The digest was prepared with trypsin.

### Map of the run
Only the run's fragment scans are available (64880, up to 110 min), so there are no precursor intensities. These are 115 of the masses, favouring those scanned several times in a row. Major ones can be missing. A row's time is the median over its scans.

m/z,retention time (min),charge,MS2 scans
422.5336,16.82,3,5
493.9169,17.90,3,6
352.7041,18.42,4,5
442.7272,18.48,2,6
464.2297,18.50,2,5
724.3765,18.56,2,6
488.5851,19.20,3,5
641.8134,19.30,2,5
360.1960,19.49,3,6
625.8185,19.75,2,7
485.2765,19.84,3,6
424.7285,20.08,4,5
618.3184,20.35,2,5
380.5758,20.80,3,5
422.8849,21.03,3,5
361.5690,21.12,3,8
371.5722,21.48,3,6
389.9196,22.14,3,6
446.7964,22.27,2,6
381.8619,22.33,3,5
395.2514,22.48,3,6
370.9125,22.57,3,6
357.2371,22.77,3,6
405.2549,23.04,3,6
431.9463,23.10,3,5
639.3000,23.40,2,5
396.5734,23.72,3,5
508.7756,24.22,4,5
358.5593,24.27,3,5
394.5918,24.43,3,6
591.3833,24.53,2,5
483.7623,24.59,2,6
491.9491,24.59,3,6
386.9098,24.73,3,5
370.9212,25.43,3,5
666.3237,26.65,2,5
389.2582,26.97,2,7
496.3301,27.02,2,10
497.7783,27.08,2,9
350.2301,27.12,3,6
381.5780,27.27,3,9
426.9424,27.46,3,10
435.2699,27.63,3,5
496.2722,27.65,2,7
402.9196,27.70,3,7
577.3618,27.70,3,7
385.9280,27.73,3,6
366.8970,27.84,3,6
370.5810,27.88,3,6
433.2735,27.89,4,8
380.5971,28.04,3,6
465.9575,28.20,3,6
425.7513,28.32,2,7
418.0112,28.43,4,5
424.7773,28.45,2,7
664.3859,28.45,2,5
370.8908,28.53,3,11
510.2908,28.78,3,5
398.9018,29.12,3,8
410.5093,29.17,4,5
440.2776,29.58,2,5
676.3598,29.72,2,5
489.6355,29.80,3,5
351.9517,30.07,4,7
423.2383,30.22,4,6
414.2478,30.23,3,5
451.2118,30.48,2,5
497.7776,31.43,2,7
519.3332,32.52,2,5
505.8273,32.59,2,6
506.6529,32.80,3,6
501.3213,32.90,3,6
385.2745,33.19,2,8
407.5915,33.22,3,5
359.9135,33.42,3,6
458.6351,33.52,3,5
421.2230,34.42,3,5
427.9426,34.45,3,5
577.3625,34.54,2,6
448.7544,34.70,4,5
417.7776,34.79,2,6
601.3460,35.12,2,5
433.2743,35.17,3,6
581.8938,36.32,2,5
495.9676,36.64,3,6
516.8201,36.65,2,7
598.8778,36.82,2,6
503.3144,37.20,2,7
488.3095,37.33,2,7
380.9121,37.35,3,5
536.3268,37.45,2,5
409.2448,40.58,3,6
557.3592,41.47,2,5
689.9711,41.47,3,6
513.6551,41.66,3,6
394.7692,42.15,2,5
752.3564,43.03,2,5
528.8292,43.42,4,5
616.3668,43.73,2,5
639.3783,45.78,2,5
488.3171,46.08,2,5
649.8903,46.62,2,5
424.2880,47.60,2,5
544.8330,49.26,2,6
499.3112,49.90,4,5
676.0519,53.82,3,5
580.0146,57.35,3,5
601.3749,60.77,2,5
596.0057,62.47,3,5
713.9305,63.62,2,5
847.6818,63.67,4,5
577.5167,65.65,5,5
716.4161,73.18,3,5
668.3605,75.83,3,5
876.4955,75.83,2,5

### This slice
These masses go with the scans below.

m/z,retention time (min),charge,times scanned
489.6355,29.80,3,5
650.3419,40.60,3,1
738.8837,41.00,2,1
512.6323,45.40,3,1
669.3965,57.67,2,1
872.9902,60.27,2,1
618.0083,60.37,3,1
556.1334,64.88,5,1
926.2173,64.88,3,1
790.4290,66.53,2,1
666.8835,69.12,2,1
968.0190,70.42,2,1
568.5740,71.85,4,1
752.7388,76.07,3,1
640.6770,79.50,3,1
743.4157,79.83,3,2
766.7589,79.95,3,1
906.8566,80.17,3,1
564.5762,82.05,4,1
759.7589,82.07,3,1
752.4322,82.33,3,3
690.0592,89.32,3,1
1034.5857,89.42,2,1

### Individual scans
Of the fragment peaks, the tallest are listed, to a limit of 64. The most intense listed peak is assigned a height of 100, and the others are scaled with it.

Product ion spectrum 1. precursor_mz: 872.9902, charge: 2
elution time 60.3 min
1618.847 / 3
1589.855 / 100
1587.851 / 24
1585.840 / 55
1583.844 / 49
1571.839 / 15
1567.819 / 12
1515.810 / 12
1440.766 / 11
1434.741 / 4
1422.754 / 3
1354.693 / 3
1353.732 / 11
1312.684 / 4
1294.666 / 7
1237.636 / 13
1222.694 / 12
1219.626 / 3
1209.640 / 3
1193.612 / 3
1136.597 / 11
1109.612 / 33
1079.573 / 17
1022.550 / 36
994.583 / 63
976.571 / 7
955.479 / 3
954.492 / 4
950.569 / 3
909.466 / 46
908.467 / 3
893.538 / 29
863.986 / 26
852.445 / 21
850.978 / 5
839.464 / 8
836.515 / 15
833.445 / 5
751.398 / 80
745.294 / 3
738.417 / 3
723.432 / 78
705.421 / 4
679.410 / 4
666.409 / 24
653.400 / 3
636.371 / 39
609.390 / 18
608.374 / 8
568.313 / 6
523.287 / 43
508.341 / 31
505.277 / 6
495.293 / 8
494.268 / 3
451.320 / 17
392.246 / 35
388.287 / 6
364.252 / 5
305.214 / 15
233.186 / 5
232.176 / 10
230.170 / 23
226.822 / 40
Top hit: (tmtpro)-SMIDTGIGGTGK(tmtpro) (0.99)
Explained peaks: 751.398: b4, 723.432: y5, 994.583: y8, 909.466: b6, 523.287: b2, 636.371: b3, 1022.550: b7, 392.246: b1, 1109.612: y9, 508.341: y2, 893.538: y7, 863.986: prec-H2O++, 666.409: y4, 852.445: b5, 609.390: y3, 1079.573: b8, 451.320: y1, 836.515: y6, 305.214: whole tag, 1237.636: b10, 1222.694: y10, 1353.732: y11, 1136.597: b9, 608.374: a3, 495.293: a2, 976.571: y8-H2O, 1294.666: b11, 505.277: b2-H2O, 364.252: a1, 705.421: y5-H2O, 1219.626: b10-H2O, 1209.640: a10

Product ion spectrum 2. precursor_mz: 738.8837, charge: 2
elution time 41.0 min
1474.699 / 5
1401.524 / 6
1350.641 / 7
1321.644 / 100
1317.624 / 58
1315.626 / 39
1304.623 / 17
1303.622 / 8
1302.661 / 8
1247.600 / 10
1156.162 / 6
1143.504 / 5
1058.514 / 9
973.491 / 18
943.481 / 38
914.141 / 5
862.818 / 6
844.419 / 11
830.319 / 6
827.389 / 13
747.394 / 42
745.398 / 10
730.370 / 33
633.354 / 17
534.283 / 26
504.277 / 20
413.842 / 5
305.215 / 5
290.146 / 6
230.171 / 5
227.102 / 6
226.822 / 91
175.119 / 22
Top hit: (tmtpro)-NDVNPEITDR (0.99)
Explained peaks: 747.394: b4, 943.481: y8, 730.370: y6, 534.283: b2, 175.119: y1, 504.277: y4, 973.491: b6, 633.354: b3, 827.389: y7-NH3, 844.419: y7, 1058.514: y9, 1302.661: b9, 290.146: y2, 305.215: whole tag

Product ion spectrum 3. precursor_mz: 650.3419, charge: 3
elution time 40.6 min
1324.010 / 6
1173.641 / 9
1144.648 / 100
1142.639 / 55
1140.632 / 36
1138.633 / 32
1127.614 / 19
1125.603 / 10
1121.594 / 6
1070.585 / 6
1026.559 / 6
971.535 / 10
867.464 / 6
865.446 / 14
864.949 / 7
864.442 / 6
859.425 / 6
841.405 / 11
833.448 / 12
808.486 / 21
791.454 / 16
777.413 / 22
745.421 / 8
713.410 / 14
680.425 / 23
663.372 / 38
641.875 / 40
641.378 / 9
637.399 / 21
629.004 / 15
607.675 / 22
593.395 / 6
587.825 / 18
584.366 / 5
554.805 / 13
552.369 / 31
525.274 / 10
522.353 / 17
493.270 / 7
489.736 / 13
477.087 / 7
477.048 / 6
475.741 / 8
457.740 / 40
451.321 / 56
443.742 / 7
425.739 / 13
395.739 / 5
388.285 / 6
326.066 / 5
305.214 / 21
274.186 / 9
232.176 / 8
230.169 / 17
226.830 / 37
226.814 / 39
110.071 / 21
Top hit: (tmtpro)-M(ox)M(ox)LEHYQQTK(tmtpro) (0.99)
Explained peaks: 451.321: y1, 552.369: y2, 680.425: y3, 777.413: b4-CH4SO, 808.486: y4, 110.071: immonium H, 305.214: whole tag, 791.454: y4-NH3, 629.004: prec-CH4SO+++, 489.736: b5++, 554.805: y6++, 841.405: b4, 971.535: y5, 395.739: y4-H2O++

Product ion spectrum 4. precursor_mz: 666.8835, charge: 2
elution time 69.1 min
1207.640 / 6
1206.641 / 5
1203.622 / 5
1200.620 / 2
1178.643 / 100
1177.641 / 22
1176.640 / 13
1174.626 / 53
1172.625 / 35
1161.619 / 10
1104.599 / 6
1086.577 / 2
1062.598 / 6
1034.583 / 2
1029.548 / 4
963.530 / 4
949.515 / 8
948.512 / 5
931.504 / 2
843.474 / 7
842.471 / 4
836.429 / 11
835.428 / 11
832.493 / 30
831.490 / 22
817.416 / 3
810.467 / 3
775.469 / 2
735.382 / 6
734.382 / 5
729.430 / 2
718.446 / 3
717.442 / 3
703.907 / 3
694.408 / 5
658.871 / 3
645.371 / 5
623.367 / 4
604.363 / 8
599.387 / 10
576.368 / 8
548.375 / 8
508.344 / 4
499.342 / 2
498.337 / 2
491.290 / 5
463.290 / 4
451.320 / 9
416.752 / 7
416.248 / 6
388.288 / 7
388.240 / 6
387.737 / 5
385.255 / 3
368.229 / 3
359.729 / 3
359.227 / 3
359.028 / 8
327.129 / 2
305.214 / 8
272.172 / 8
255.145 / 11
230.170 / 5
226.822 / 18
Top hit: (tmtpro)-WNETILPR (0.75)
Explained peaks: 255.145: y2-NH3, 836.429: b4 M+1, 835.428: b4, 599.387: y5, 272.172: y2, 305.214: whole tag, 491.290: b1, 734.382: b3, 948.512: b5, 842.471: y7, 817.416: b4-H2O, 385.255: y3, 368.229: y3-NH3, 498.337: y4

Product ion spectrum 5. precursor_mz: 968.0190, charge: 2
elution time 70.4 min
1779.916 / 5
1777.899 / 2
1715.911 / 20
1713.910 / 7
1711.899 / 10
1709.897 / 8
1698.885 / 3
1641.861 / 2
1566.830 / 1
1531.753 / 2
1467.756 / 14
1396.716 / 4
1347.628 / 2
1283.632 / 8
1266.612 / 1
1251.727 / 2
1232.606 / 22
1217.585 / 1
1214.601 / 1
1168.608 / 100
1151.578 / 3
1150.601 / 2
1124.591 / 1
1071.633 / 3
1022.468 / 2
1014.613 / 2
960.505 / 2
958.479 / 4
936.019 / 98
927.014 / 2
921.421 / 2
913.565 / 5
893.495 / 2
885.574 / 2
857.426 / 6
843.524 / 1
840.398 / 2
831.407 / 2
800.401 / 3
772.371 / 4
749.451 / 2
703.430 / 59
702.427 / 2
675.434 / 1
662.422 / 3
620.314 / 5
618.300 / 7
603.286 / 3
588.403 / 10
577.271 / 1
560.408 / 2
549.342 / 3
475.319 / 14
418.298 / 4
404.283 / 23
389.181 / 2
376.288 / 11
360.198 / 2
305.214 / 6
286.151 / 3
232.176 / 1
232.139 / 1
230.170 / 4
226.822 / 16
Top hit: (tmtpro)-VALDPLTGPM(ox)PYQGR (0.99)
Explained peaks: 1168.608: y11-CH4SO, 936.019: prec-CH4SO++, 703.430: b4, 404.283: b1, 1232.606: y11, 1467.756: y14-CH4SO, 475.319: b2, 376.288: a1, 588.403: b3, 1283.632: y12-CH4SO, 857.426: y8-CH4SO, 305.214: whole tag, 620.314: y5, 913.565: b6, 1396.716: y13-CH4SO, 800.401: y7-CH4SO, 603.286: y5-NH3, 1071.633: b8, 1014.613: b7, 1531.753: y14, 1347.628: y12, 921.421: y8, 360.198: y3, 1022.468: y9, 560.408: a3, 1251.727: b10-CH4SO, 885.574: a6, 389.181: internal PYQ, 675.434: a4, 232.139: y2, 1214.601: y11-H2O

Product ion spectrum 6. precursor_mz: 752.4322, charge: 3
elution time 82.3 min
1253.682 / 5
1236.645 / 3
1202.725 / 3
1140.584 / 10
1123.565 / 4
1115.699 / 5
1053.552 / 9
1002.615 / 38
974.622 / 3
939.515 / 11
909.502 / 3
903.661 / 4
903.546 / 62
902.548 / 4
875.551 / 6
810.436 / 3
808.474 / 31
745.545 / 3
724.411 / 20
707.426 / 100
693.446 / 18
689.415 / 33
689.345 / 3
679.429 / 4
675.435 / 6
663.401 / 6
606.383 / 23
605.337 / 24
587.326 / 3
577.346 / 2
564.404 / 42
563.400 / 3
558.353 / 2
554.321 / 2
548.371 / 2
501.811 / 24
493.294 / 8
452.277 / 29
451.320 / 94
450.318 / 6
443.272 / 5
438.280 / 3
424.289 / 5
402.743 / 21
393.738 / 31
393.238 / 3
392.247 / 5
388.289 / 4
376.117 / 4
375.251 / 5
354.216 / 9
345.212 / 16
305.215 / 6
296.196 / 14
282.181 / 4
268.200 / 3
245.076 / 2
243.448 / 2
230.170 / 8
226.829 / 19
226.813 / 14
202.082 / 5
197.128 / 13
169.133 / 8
Top hit: (tmtpro)-STLTPVVISNMDEIK(tmtpro) (0.99)
Explained peaks: 707.426: b4, 451.320: y1, 903.546: b6, 564.404: y2, 1002.615: b7, 689.415: b4-H2O, 808.474: y4, 606.383: b3, 693.446: y3, 296.196: internal PVV, 197.128: internal PV, 939.515: y5, 1140.584: y7, 1053.552: y6, 169.133: internal PV-CO, 493.294: b2, 675.435: y3-H2O, 305.215: whole tag, 875.551: a6, 202.082: internal SN, 1115.699: b8, 392.247: b1, 1253.682: y8, 1123.565: y7-NH3, 376.117: internal MDE, 679.429: a4, 1202.725: b9, 974.622: a7, 1236.645: y8-NH3, 245.076: internal DE

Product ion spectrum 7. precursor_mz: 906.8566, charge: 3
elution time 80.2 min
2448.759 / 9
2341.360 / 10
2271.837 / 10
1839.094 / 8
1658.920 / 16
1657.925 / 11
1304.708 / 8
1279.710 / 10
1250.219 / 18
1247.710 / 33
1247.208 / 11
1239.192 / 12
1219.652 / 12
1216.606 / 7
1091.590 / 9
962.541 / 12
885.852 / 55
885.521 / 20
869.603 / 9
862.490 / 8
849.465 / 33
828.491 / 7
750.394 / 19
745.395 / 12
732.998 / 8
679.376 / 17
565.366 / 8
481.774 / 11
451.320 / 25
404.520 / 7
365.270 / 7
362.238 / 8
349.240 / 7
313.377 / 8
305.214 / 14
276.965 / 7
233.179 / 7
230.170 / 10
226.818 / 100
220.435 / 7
Top hit: (tmtpro)-GASTEVLEQIM(ox)ELNK(tmtpro)K(tmtpro) (0.90)
Explained peaks: 885.852: prec-CH4SO+++ M+1, 849.465: b6, 451.320: y1, 885.521: prec-CH4SO+++, 750.394: b5, 305.214: whole tag, 1219.652: b9, 962.541: b7, 1091.590: b8, 362.238: b1

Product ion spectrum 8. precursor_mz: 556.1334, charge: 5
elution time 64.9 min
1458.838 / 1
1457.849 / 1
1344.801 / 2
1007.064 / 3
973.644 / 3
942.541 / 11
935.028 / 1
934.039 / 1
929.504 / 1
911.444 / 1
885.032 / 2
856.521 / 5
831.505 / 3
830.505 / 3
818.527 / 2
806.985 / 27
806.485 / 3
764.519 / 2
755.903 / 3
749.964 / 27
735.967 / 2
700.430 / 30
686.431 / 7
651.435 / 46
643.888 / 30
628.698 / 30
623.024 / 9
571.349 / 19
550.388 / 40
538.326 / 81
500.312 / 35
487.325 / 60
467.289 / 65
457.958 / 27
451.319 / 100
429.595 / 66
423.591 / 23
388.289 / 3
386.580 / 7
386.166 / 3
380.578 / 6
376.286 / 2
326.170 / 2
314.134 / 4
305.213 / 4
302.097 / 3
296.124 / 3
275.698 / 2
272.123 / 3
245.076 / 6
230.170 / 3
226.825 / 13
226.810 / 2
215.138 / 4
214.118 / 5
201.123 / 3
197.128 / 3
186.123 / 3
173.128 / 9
Top hit: (tmtpro)-VK(tmtpro)HPSEIVNVGDEITVK(tmtpro) (0.99)
Explained peaks: 451.319: y1, 538.326: b9+++, 429.595: b6+++, 467.289: b7+++, 487.325: b3++, 651.435: y3, 550.388: y2, 500.312: b8+++, 700.430: b7++, 643.888: b6++, 628.698: b12+++, 806.985: b9++, 749.964: b8++, 571.349: b10+++, 942.541: b12++, 173.128: internal TV-CO, 386.580: b5+++, 245.076: internal DE, 214.118: internal VN, 856.521: b10++, 314.134: internal PSE, 305.213: whole tag, 215.138: internal IT, 197.128: internal IT-H2O, 386.166: internal NVGD, 272.123: internal VGD, 1007.064: b13++, 973.644: b3, 201.123: internal TV, 302.097: internal GDE, 186.123: internal VN-CO, 296.124: internal PSE-H2O, 885.032: b11++, 275.698: y2++, 764.519: y4, 376.286: a1, 934.039: b12-NH3++

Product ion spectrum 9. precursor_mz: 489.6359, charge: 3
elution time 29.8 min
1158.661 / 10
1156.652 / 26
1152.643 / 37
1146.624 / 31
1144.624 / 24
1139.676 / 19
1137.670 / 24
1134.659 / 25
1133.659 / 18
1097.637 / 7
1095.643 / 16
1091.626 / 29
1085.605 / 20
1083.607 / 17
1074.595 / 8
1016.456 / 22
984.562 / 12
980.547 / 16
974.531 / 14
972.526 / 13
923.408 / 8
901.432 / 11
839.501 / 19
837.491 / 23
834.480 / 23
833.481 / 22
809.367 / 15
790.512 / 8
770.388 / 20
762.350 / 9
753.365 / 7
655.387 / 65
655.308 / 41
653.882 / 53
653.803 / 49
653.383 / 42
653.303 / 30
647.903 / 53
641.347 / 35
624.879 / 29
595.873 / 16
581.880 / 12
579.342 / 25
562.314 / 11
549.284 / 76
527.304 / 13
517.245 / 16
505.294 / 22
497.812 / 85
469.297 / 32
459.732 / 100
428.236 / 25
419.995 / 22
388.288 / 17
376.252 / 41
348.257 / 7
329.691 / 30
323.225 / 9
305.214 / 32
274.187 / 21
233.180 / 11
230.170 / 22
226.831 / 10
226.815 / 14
Top hit: unknown

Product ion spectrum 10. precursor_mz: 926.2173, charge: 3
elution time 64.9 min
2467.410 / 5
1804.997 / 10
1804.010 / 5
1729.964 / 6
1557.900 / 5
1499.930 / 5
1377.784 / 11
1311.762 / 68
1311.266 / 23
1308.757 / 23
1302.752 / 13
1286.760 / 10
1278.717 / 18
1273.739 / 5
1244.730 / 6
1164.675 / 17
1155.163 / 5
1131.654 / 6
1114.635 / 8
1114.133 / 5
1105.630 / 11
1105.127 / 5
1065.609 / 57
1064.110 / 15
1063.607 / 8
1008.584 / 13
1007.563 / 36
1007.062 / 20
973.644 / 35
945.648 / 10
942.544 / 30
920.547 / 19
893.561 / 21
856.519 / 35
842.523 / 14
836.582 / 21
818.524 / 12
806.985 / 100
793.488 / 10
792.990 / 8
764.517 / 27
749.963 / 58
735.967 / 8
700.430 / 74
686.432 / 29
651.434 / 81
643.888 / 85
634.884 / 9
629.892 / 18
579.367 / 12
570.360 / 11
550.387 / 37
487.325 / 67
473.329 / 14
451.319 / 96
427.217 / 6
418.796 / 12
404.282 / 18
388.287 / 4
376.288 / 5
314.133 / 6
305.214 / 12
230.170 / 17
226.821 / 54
Same neutral mass as scan 8, in a different charge state and at about the same time. Shared peaks include that scan's b9++, b10++, b12++, b13++, y1, y2, y3 and y4.
Top hit: (tmtpro)-VK(tmtpro)HPSEIVNVGDEITVK(tmtpro) (0.99)
Explained peaks: 806.985: b9++, 451.319: y1, 643.888: b6++, 651.434: y3, 700.430: b7++, 487.325: b3++, 749.963: b8++, 1065.609: y7, 550.387: y2, 1007.563: b13++ M+1, 973.644: b3, 856.519: b10++, 942.544: b12++, 764.517: y4, 893.561: y5, 836.582: b2, 1007.062: b13++, 920.547: prec-NH3+++, 1278.717: y9, 404.282: b1, 1164.675: y8, 1064.110: b14++ M+1, 1008.584: y6, 579.367: b5++, 305.214: whole tag, 418.796: b2++, 570.360: b5-H2O++, 1105.630: b15-H2O++ M+1, 1377.784: y10, 945.648: a3, 1286.760: b6, 634.884: b6-H2O++, 1114.635: b15++ M+1, 1063.607: b14++, 314.133: internal PSE, 427.217: internal PSEI, 1114.133: b15++, 376.288: a1, 1804.010: y14, 1105.127: b15-H2O++

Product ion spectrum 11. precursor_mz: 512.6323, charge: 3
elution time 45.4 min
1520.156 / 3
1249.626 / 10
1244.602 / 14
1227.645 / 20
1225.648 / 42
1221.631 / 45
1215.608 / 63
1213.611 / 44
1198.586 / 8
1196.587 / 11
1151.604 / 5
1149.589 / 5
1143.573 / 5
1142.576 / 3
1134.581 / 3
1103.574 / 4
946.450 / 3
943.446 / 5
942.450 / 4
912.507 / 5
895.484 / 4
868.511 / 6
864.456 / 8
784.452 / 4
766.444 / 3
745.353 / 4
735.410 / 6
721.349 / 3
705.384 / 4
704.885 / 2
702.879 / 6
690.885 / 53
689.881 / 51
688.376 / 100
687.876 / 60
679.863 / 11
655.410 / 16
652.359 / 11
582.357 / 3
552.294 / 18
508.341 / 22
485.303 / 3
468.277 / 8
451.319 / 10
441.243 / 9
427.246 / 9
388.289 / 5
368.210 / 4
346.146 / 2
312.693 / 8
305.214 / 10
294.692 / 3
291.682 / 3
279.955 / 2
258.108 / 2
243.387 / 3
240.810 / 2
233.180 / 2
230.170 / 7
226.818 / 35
Top hit: (tmtpro)-YRQEFGK(tmtpro) (0.90)
Explained peaks: 508.341: y2, 655.410: y3, 305.214: whole tag, 451.319: y1, 441.243: b4++, 468.277: b1, 864.456: b4-NH3, 312.693: b2++, 735.410: b3-NH3, 912.507: y5, 784.452: y4, 895.484: y5-NH3, 368.210: b3-NH3++, 766.444: y4-H2O

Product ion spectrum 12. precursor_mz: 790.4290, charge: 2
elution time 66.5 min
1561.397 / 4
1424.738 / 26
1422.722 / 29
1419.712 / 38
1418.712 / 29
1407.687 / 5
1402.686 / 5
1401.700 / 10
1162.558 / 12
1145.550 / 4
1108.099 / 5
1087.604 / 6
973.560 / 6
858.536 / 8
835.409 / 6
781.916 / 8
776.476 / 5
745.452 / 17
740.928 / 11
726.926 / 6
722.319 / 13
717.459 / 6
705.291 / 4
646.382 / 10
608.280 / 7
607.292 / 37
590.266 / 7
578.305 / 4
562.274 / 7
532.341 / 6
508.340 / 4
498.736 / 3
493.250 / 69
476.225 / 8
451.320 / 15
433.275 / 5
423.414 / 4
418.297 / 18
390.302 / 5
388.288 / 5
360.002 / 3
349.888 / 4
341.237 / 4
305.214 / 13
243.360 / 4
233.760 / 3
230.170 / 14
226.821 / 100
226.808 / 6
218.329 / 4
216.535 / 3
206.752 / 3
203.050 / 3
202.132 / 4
Top hit: (tmtpro)-LNNVLNDNFGR (0.60); else (tmtpro)-LNNVLNNDFGR (0.10)
Explained peaks under the best match: 493.250: y4, 418.297: b1, 745.452: b4, 305.214: whole tag, 722.319: y6, 1162.558: y10, 646.382: b3, 781.916: prec-NH3++, 476.225: y4-NH3, 858.536: b5, 608.280: y5, 590.266: y5-H2O, 1087.604: b7, 532.341: b2, 835.409: y7, 717.459: a4, 390.302: a1, 705.291: y6-NH3

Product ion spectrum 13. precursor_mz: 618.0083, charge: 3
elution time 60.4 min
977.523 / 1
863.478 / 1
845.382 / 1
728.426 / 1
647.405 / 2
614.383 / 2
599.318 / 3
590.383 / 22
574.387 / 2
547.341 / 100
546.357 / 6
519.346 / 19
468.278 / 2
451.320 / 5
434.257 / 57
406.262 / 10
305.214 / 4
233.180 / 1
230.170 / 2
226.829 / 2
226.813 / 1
Top hit: (tmtpro)-TLQTDNFNYK(tmtpro) (0.99)
Explained peaks: 519.346: b2, 406.262: b1, 451.320: y1, 305.214: whole tag, 647.405: b3, 614.383: y2, 728.426: y3, 977.523: b6, 863.478: b5

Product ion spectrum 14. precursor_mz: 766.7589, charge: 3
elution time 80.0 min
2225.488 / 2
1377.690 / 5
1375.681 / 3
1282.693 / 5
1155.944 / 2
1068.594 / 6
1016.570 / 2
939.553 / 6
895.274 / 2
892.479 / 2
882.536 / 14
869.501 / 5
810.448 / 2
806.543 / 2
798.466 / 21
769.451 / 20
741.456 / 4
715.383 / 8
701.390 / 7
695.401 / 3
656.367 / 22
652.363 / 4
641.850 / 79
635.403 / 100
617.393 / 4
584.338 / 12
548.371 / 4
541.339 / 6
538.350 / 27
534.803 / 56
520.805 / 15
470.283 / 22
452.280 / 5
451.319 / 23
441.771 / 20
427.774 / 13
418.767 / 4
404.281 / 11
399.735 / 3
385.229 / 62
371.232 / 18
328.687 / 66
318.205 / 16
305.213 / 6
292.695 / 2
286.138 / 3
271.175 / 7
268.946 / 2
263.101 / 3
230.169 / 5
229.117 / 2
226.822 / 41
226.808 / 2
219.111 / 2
Top hit: (tmtpro)-VHDLIGEVDFAYPSK(tmtpro) (0.99)
Explained peaks: 635.403: y3, 641.850: b9++, 328.687: b3++, 385.229: b4++, 534.803: b7++, 538.350: y2, 451.319: y1, 470.283: b6++, 656.367: b3, 798.466: y4, 441.771: b5++, 769.451: b4, 318.205: y3++, 882.536: b5, 584.338: b8++, 404.281: b1, 715.383: b10++, 271.175: b2++, 305.213: whole tag, 1068.594: b7, 541.339: b2, 939.553: b6, 1282.693: b9, 869.501: y5, 741.456: a4, 617.393: y3-H2O, 399.735: y4++, 286.138: internal GEV, 263.101: internal DF, 219.111: internal FA, 1016.570: y6, 229.117: internal DL

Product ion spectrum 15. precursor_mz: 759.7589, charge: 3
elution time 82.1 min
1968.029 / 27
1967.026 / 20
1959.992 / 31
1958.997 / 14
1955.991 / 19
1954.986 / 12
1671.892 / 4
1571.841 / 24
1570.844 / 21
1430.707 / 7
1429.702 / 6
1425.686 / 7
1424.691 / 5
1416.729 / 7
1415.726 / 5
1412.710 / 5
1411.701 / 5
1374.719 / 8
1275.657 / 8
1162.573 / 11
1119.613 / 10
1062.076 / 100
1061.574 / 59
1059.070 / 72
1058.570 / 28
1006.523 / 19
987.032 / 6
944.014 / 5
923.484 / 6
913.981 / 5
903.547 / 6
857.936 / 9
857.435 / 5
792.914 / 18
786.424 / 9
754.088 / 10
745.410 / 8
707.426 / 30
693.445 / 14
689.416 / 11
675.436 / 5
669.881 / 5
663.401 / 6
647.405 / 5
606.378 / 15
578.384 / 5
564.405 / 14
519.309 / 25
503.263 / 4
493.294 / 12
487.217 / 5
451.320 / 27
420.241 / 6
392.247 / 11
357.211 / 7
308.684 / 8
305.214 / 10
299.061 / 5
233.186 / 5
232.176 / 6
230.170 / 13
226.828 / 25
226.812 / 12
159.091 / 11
Relative to scan 6, the neutral mass is about 21.98 Da heavier. The peaks in common include scan 6's b1, b2, b3, b4, b6, y1, y2 and y3. Moved by the same mass: scan 6's y7 to 1162.573, y8 to 1275.657.
Top hit: (tmtpro)-STLTPVVISNMDEIK(tmtpro), carrying a sodium ion in place of a proton (+21.982 Da) at an undetermined site (0.90)
Explained peaks: 707.426: b4, 451.320: y1, 1571.841: y11 M+1, 1570.844: y11, 606.378: b3, 564.405: y2, 693.445: y3, 493.294: b2, 689.416: b4-H2O, 392.247: b1, 1162.573: y7, 305.214: whole tag, 754.088: prec-NH3+++, 1275.657: y8, 1374.719: y9, 903.547: b6, 675.436: y3-H2O, 578.384: a3, 1671.892: y12

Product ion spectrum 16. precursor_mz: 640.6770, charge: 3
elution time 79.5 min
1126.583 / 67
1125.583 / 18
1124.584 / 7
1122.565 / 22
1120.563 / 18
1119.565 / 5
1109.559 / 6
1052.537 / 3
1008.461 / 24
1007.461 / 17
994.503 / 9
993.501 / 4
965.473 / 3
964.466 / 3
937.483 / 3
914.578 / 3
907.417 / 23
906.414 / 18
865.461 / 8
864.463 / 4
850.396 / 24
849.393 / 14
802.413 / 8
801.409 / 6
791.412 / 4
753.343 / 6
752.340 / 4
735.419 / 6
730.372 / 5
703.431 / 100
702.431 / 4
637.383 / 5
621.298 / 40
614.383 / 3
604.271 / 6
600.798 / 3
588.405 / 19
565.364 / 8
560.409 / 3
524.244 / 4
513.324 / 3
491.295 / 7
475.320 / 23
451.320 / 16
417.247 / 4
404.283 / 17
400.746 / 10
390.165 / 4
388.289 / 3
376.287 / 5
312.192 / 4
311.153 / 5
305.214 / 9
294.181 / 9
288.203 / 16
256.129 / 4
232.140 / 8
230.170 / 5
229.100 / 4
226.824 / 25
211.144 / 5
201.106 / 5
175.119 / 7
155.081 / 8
Against scan 5, this peptide measures about 15.01 Da lighter. The peaks in common include that scan's b1, b2, b3, b4 and y2. Shifted by that mass: that scan's y8 to 906.414, y9 to 1007.461.
Top hit: (tmtpro)-VALDPLTGPMPYQ(deam)GR (0.98)
Explained peaks: 703.431: b4, 621.298: y5, 475.320: b2, 588.405: b3, 906.414: y8, 404.283: b1, 1007.461: y9, 849.393: y7, 294.181: internal PLT-H2O, 305.214: whole tag, 155.081: internal GP, 232.140: y2, 175.119: y1, 604.271: y5-NH3, 311.153: y5++, 376.287: a1, 201.106: internal PM-CO, 211.144: internal PL, 752.340: y6, 524.244: y4, 256.129: internal TGP, 390.165: internal PYQ(deam), 229.100: internal PM, 312.192: internal PLT, 560.409: a3

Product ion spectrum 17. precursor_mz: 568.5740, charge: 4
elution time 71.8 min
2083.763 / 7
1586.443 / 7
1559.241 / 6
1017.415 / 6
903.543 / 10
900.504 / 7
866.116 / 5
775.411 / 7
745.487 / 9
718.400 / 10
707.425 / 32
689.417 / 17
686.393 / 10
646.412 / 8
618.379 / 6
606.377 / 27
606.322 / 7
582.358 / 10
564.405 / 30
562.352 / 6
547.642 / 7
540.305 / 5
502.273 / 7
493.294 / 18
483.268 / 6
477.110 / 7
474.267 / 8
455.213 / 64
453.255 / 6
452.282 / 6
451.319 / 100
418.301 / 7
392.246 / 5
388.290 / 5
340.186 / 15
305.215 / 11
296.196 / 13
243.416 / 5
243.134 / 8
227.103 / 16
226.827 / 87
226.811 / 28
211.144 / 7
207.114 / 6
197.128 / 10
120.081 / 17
Compared with scan 6, this peptide measures about 15.99 Da heavier. Recurring here: scan 6's b1, b2, b3, b4, b6, y1 and y2.
Top hit: (tmtpro)-STLTPVVISNM(ox)DEIK(tmtpro) (0.99)
Explained peaks: 451.319: y1, 707.425: b4, 564.405: y2, 606.377: b3, 493.294: b2, 689.417: b4-H2O, 296.196: internal PVV, 305.215: whole tag, 903.543: b6, 392.246: b1

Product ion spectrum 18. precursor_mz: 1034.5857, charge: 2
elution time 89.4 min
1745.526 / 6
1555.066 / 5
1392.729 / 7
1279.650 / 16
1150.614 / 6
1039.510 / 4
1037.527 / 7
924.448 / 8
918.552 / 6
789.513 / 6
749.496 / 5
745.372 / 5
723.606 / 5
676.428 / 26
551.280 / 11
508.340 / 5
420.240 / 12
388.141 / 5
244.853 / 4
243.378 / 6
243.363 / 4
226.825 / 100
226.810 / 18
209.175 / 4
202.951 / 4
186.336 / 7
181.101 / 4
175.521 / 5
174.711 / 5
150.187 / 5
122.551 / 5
Top hit: (tmtpro)-DMPFELIEIPAGK(tmtpro) (0.99)
Explained peaks: 676.428: y4, 1279.650: b8, 420.240: b1, 551.280: b2, 924.448: b5, 1392.729: b9, 1037.527: b6, 789.513: y5, 1150.614: b7, 918.552: y6, 508.340: y2

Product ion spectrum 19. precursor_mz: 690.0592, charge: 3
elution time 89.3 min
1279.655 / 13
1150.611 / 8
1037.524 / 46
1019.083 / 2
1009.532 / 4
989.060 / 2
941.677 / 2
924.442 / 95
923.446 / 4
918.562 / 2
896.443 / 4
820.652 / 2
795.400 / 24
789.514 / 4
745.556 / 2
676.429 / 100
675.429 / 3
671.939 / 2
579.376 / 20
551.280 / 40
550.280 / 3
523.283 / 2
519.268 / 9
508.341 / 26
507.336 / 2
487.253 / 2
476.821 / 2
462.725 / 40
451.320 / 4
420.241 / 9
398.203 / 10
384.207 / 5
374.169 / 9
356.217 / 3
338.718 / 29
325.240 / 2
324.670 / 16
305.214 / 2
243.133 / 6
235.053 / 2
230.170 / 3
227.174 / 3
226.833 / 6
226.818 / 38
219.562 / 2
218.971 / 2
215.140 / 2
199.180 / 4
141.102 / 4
Same neutral mass as scan 18, at another charge and at about the same time. Recurring here: that scan's b5, b6, b7, b8, y2, y4, y5 and y6.
Top hit: (tmtpro)-DMPFELIEIPAGK(tmtpro) (0.99)
Explained peaks: 676.429: y4, 924.442: b5, 1037.524: b6, 551.280: b2, 338.718: y4++, 508.341: y2, 795.400: b4, 579.376: y3, 1279.655: b8, 374.169: internal PFE, 420.241: b1, 1150.611: b7, 243.133: internal EL, 789.514: y5, 199.180: internal LI-CO, 451.320: y1, 896.443: a5, 1009.532: a6, 227.174: internal LI, 356.217: internal ELI, 305.214: whole tag, 523.283: a2, 215.140: internal EL-CO, 918.562: y6, 487.253: internal PFEL

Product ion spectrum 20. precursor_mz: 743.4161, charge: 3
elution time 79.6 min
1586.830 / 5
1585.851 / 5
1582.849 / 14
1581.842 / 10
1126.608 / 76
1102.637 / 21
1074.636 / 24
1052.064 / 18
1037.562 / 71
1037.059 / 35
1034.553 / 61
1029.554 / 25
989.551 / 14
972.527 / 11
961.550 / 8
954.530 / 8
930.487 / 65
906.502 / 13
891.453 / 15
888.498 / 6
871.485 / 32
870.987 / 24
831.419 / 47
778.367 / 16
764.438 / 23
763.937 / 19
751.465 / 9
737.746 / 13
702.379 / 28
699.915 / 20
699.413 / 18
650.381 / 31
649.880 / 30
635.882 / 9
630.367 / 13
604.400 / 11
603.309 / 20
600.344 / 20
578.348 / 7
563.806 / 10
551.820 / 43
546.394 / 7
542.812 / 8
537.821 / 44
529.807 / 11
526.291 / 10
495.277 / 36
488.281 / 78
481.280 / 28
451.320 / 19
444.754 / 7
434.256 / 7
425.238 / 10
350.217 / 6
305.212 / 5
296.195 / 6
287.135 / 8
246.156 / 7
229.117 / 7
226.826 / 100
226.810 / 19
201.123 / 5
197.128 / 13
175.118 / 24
Top hit: (tmtpro)-RWPGSTLPVVEVDALER (0.99)
Explained peaks: 488.281: y4, 1126.608: y10, 930.487: y8, 831.419: y7, 551.820: b7++, 495.277: b6++, 871.485: b13++ M+1, 650.381: b9++ M+1, 649.880: b9++, 702.379: y6, 1029.554: y9, 1074.636: a7, 175.118: y1, 870.987: b13++, 764.438: b11++ M+1, 1102.637: b7, 603.309: y5, 699.915: b10++ M+1, 600.344: b8++, 763.937: b11++, 699.413: b10++, 989.551: b6, 1582.849: y15 M+1, 737.746: prec-NH3+++, 906.502: b14++, 197.128: internal PV, 630.367: b2-NH3, 972.527: b6-NH3, 563.806: y10++, 1581.842: y15, 425.238: internal PVVE, 287.135: y2-NH3, 954.530: b15-NH3++, 961.550: a6, 542.812: b7-H2O++, 444.754: b5++, 229.117: internal VE, 888.498: b5, 296.195: internal PVV, 305.212: whole tag, 201.123: internal VE-CO

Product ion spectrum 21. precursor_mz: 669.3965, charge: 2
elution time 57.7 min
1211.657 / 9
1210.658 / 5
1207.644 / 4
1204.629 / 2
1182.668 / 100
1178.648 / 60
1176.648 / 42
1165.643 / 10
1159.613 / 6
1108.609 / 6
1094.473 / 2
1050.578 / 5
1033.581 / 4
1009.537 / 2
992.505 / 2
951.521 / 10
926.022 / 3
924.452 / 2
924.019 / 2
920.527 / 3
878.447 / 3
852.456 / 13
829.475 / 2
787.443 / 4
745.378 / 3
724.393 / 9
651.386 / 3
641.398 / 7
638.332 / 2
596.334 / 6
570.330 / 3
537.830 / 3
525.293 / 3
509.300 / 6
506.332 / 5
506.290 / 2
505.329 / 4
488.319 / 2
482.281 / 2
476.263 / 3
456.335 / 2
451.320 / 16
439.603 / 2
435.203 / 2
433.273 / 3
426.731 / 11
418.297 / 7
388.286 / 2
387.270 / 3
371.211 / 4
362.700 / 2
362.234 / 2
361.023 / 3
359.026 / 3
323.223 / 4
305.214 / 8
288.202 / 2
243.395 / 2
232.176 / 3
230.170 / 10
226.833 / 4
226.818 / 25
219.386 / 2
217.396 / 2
Top hit: (tmtpro)-GFSQQVVLR (0.90)
Explained peaks: 852.456: b5, 951.521: b6, 724.393: b4, 305.214: whole tag, 509.300: b2, 596.334: b3, 1050.578: b7, 387.270: y3, 829.475: y7, 288.202: y2, 362.234: b1

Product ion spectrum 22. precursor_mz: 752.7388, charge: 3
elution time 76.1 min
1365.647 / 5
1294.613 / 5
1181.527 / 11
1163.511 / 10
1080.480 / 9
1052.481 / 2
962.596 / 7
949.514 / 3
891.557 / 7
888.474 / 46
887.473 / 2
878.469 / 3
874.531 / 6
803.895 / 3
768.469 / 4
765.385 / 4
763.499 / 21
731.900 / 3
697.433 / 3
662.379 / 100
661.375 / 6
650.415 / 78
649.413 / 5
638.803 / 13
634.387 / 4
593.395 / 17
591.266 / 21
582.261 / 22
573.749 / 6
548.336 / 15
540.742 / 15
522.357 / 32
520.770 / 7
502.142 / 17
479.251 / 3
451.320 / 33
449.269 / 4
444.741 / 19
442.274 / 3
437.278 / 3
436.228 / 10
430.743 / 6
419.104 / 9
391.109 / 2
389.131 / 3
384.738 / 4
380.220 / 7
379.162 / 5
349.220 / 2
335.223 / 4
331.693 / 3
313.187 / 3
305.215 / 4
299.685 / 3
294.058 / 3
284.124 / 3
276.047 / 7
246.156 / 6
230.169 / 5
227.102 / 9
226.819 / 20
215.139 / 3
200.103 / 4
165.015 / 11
Top hit: (tmtpro)-HVGVAPADAANALGSFIN(deam)AR (0.65)
Explained peaks: 246.156: y2, 768.469: b5, 384.738: b5++, 305.215: whole tag, 765.385: y7, 697.433: b4, 299.685: b3++, 442.274: b1, 878.469: y8, 949.514: y9, 349.220: b4++

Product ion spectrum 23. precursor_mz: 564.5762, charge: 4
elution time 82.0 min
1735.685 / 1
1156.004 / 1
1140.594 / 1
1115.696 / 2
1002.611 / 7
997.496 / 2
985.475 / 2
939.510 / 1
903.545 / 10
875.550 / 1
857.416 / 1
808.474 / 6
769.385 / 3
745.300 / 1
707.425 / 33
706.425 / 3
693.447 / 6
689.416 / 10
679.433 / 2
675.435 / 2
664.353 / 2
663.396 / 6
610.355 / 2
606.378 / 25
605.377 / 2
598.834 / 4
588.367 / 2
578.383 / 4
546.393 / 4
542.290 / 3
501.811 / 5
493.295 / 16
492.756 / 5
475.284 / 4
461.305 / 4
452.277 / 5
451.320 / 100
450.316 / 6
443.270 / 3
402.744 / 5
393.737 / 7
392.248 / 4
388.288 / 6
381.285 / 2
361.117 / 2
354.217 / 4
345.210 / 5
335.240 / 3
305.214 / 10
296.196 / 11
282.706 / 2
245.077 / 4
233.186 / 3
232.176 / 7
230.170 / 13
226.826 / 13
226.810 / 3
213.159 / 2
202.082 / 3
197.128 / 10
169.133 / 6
Same neutral mass as scan 6, in a different charge state and at about the same time. The peaks in common include scan 6's b6, b7, b8, y1, y3, y4, y5 and y7.
Top hit: (tmtpro)-STLTPVVISNMDEIK(tmtpro) (0.99)
Explained peaks: 451.320: y1, 707.425: b4, 606.378: b3, 493.295: b2, 296.196: internal PVV, 903.545: b6, 305.214: whole tag, 689.416: b4-H2O, 197.128: internal PV, 1002.611: b7, 808.474: y4, 169.133: internal PV-CO, 693.447: y3, 245.077: internal DE, 392.248: b1, 546.393: y2-H2O, 475.284: b2-H2O, 578.383: a3, 202.082: internal SN, 588.367: b3-H2O, 679.433: a4, 675.435: y3-H2O, 1115.696: b8, 361.117: internal NMD, 610.355: internal PVVISN, 282.706: y2++, 213.159: internal VI, 875.550: a6, 939.510: y5, 1140.594: y7

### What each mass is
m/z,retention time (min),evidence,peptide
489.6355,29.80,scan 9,not assigned
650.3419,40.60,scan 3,(tmtpro)-M(ox)M(ox)LEHYQQTK(tmtpro)
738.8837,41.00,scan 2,(tmtpro)-NDVNPEITDR
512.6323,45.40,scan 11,(tmtpro)-YRQEFGK(tmtpro)
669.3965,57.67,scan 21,(tmtpro)-GFSQQVVLR
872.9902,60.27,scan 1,(tmtpro)-SMIDTGIGGTGK(tmtpro)
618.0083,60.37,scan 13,(tmtpro)-TLQTDNFNYK(tmtpro)
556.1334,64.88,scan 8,(tmtpro)-VK(tmtpro)HPSEIVNVGDEITVK(tmtpro)
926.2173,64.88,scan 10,(tmtpro)-VK(tmtpro)HPSEIVNVGDEITVK(tmtpro)
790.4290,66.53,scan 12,(tmtpro)-LNNVLNDNFGR (uncertain)
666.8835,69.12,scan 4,(tmtpro)-WNETILPR (uncertain)
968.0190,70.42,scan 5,(tmtpro)-VALDPLTGPM(ox)PYQGR
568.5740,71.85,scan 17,(tmtpro)-STLTPVVISNM(ox)DEIK(tmtpro)
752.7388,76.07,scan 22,(tmtpro)-HVGVAPADAANALGSFIN(deam)AR (uncertain)
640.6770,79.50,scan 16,(tmtpro)-VALDPLTGPMPYQ(deam)GR
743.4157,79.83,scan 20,(tmtpro)-RWPGSTLPVVEVDALER
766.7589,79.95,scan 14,(tmtpro)-VHDLIGEVDFAYPSK(tmtpro)
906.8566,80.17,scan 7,(tmtpro)-GASTEVLEQIM(ox)ELNK(tmtpro)K(tmtpro)
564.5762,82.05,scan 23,(tmtpro)-STLTPVVISNMDEIK(tmtpro)
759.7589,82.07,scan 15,(tmtpro)-STLTPVVISNMDEIK(tmtpro) with a sodium ion in place of a proton (+21.982 Da); the site is not settled
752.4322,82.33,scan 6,(tmtpro)-STLTPVVISNMDEIK(tmtpro)
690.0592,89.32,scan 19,(tmtpro)-DMPFELIEIPAGK(tmtpro)
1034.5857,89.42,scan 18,(tmtpro)-DMPFELIEIPAGK(tmtpro)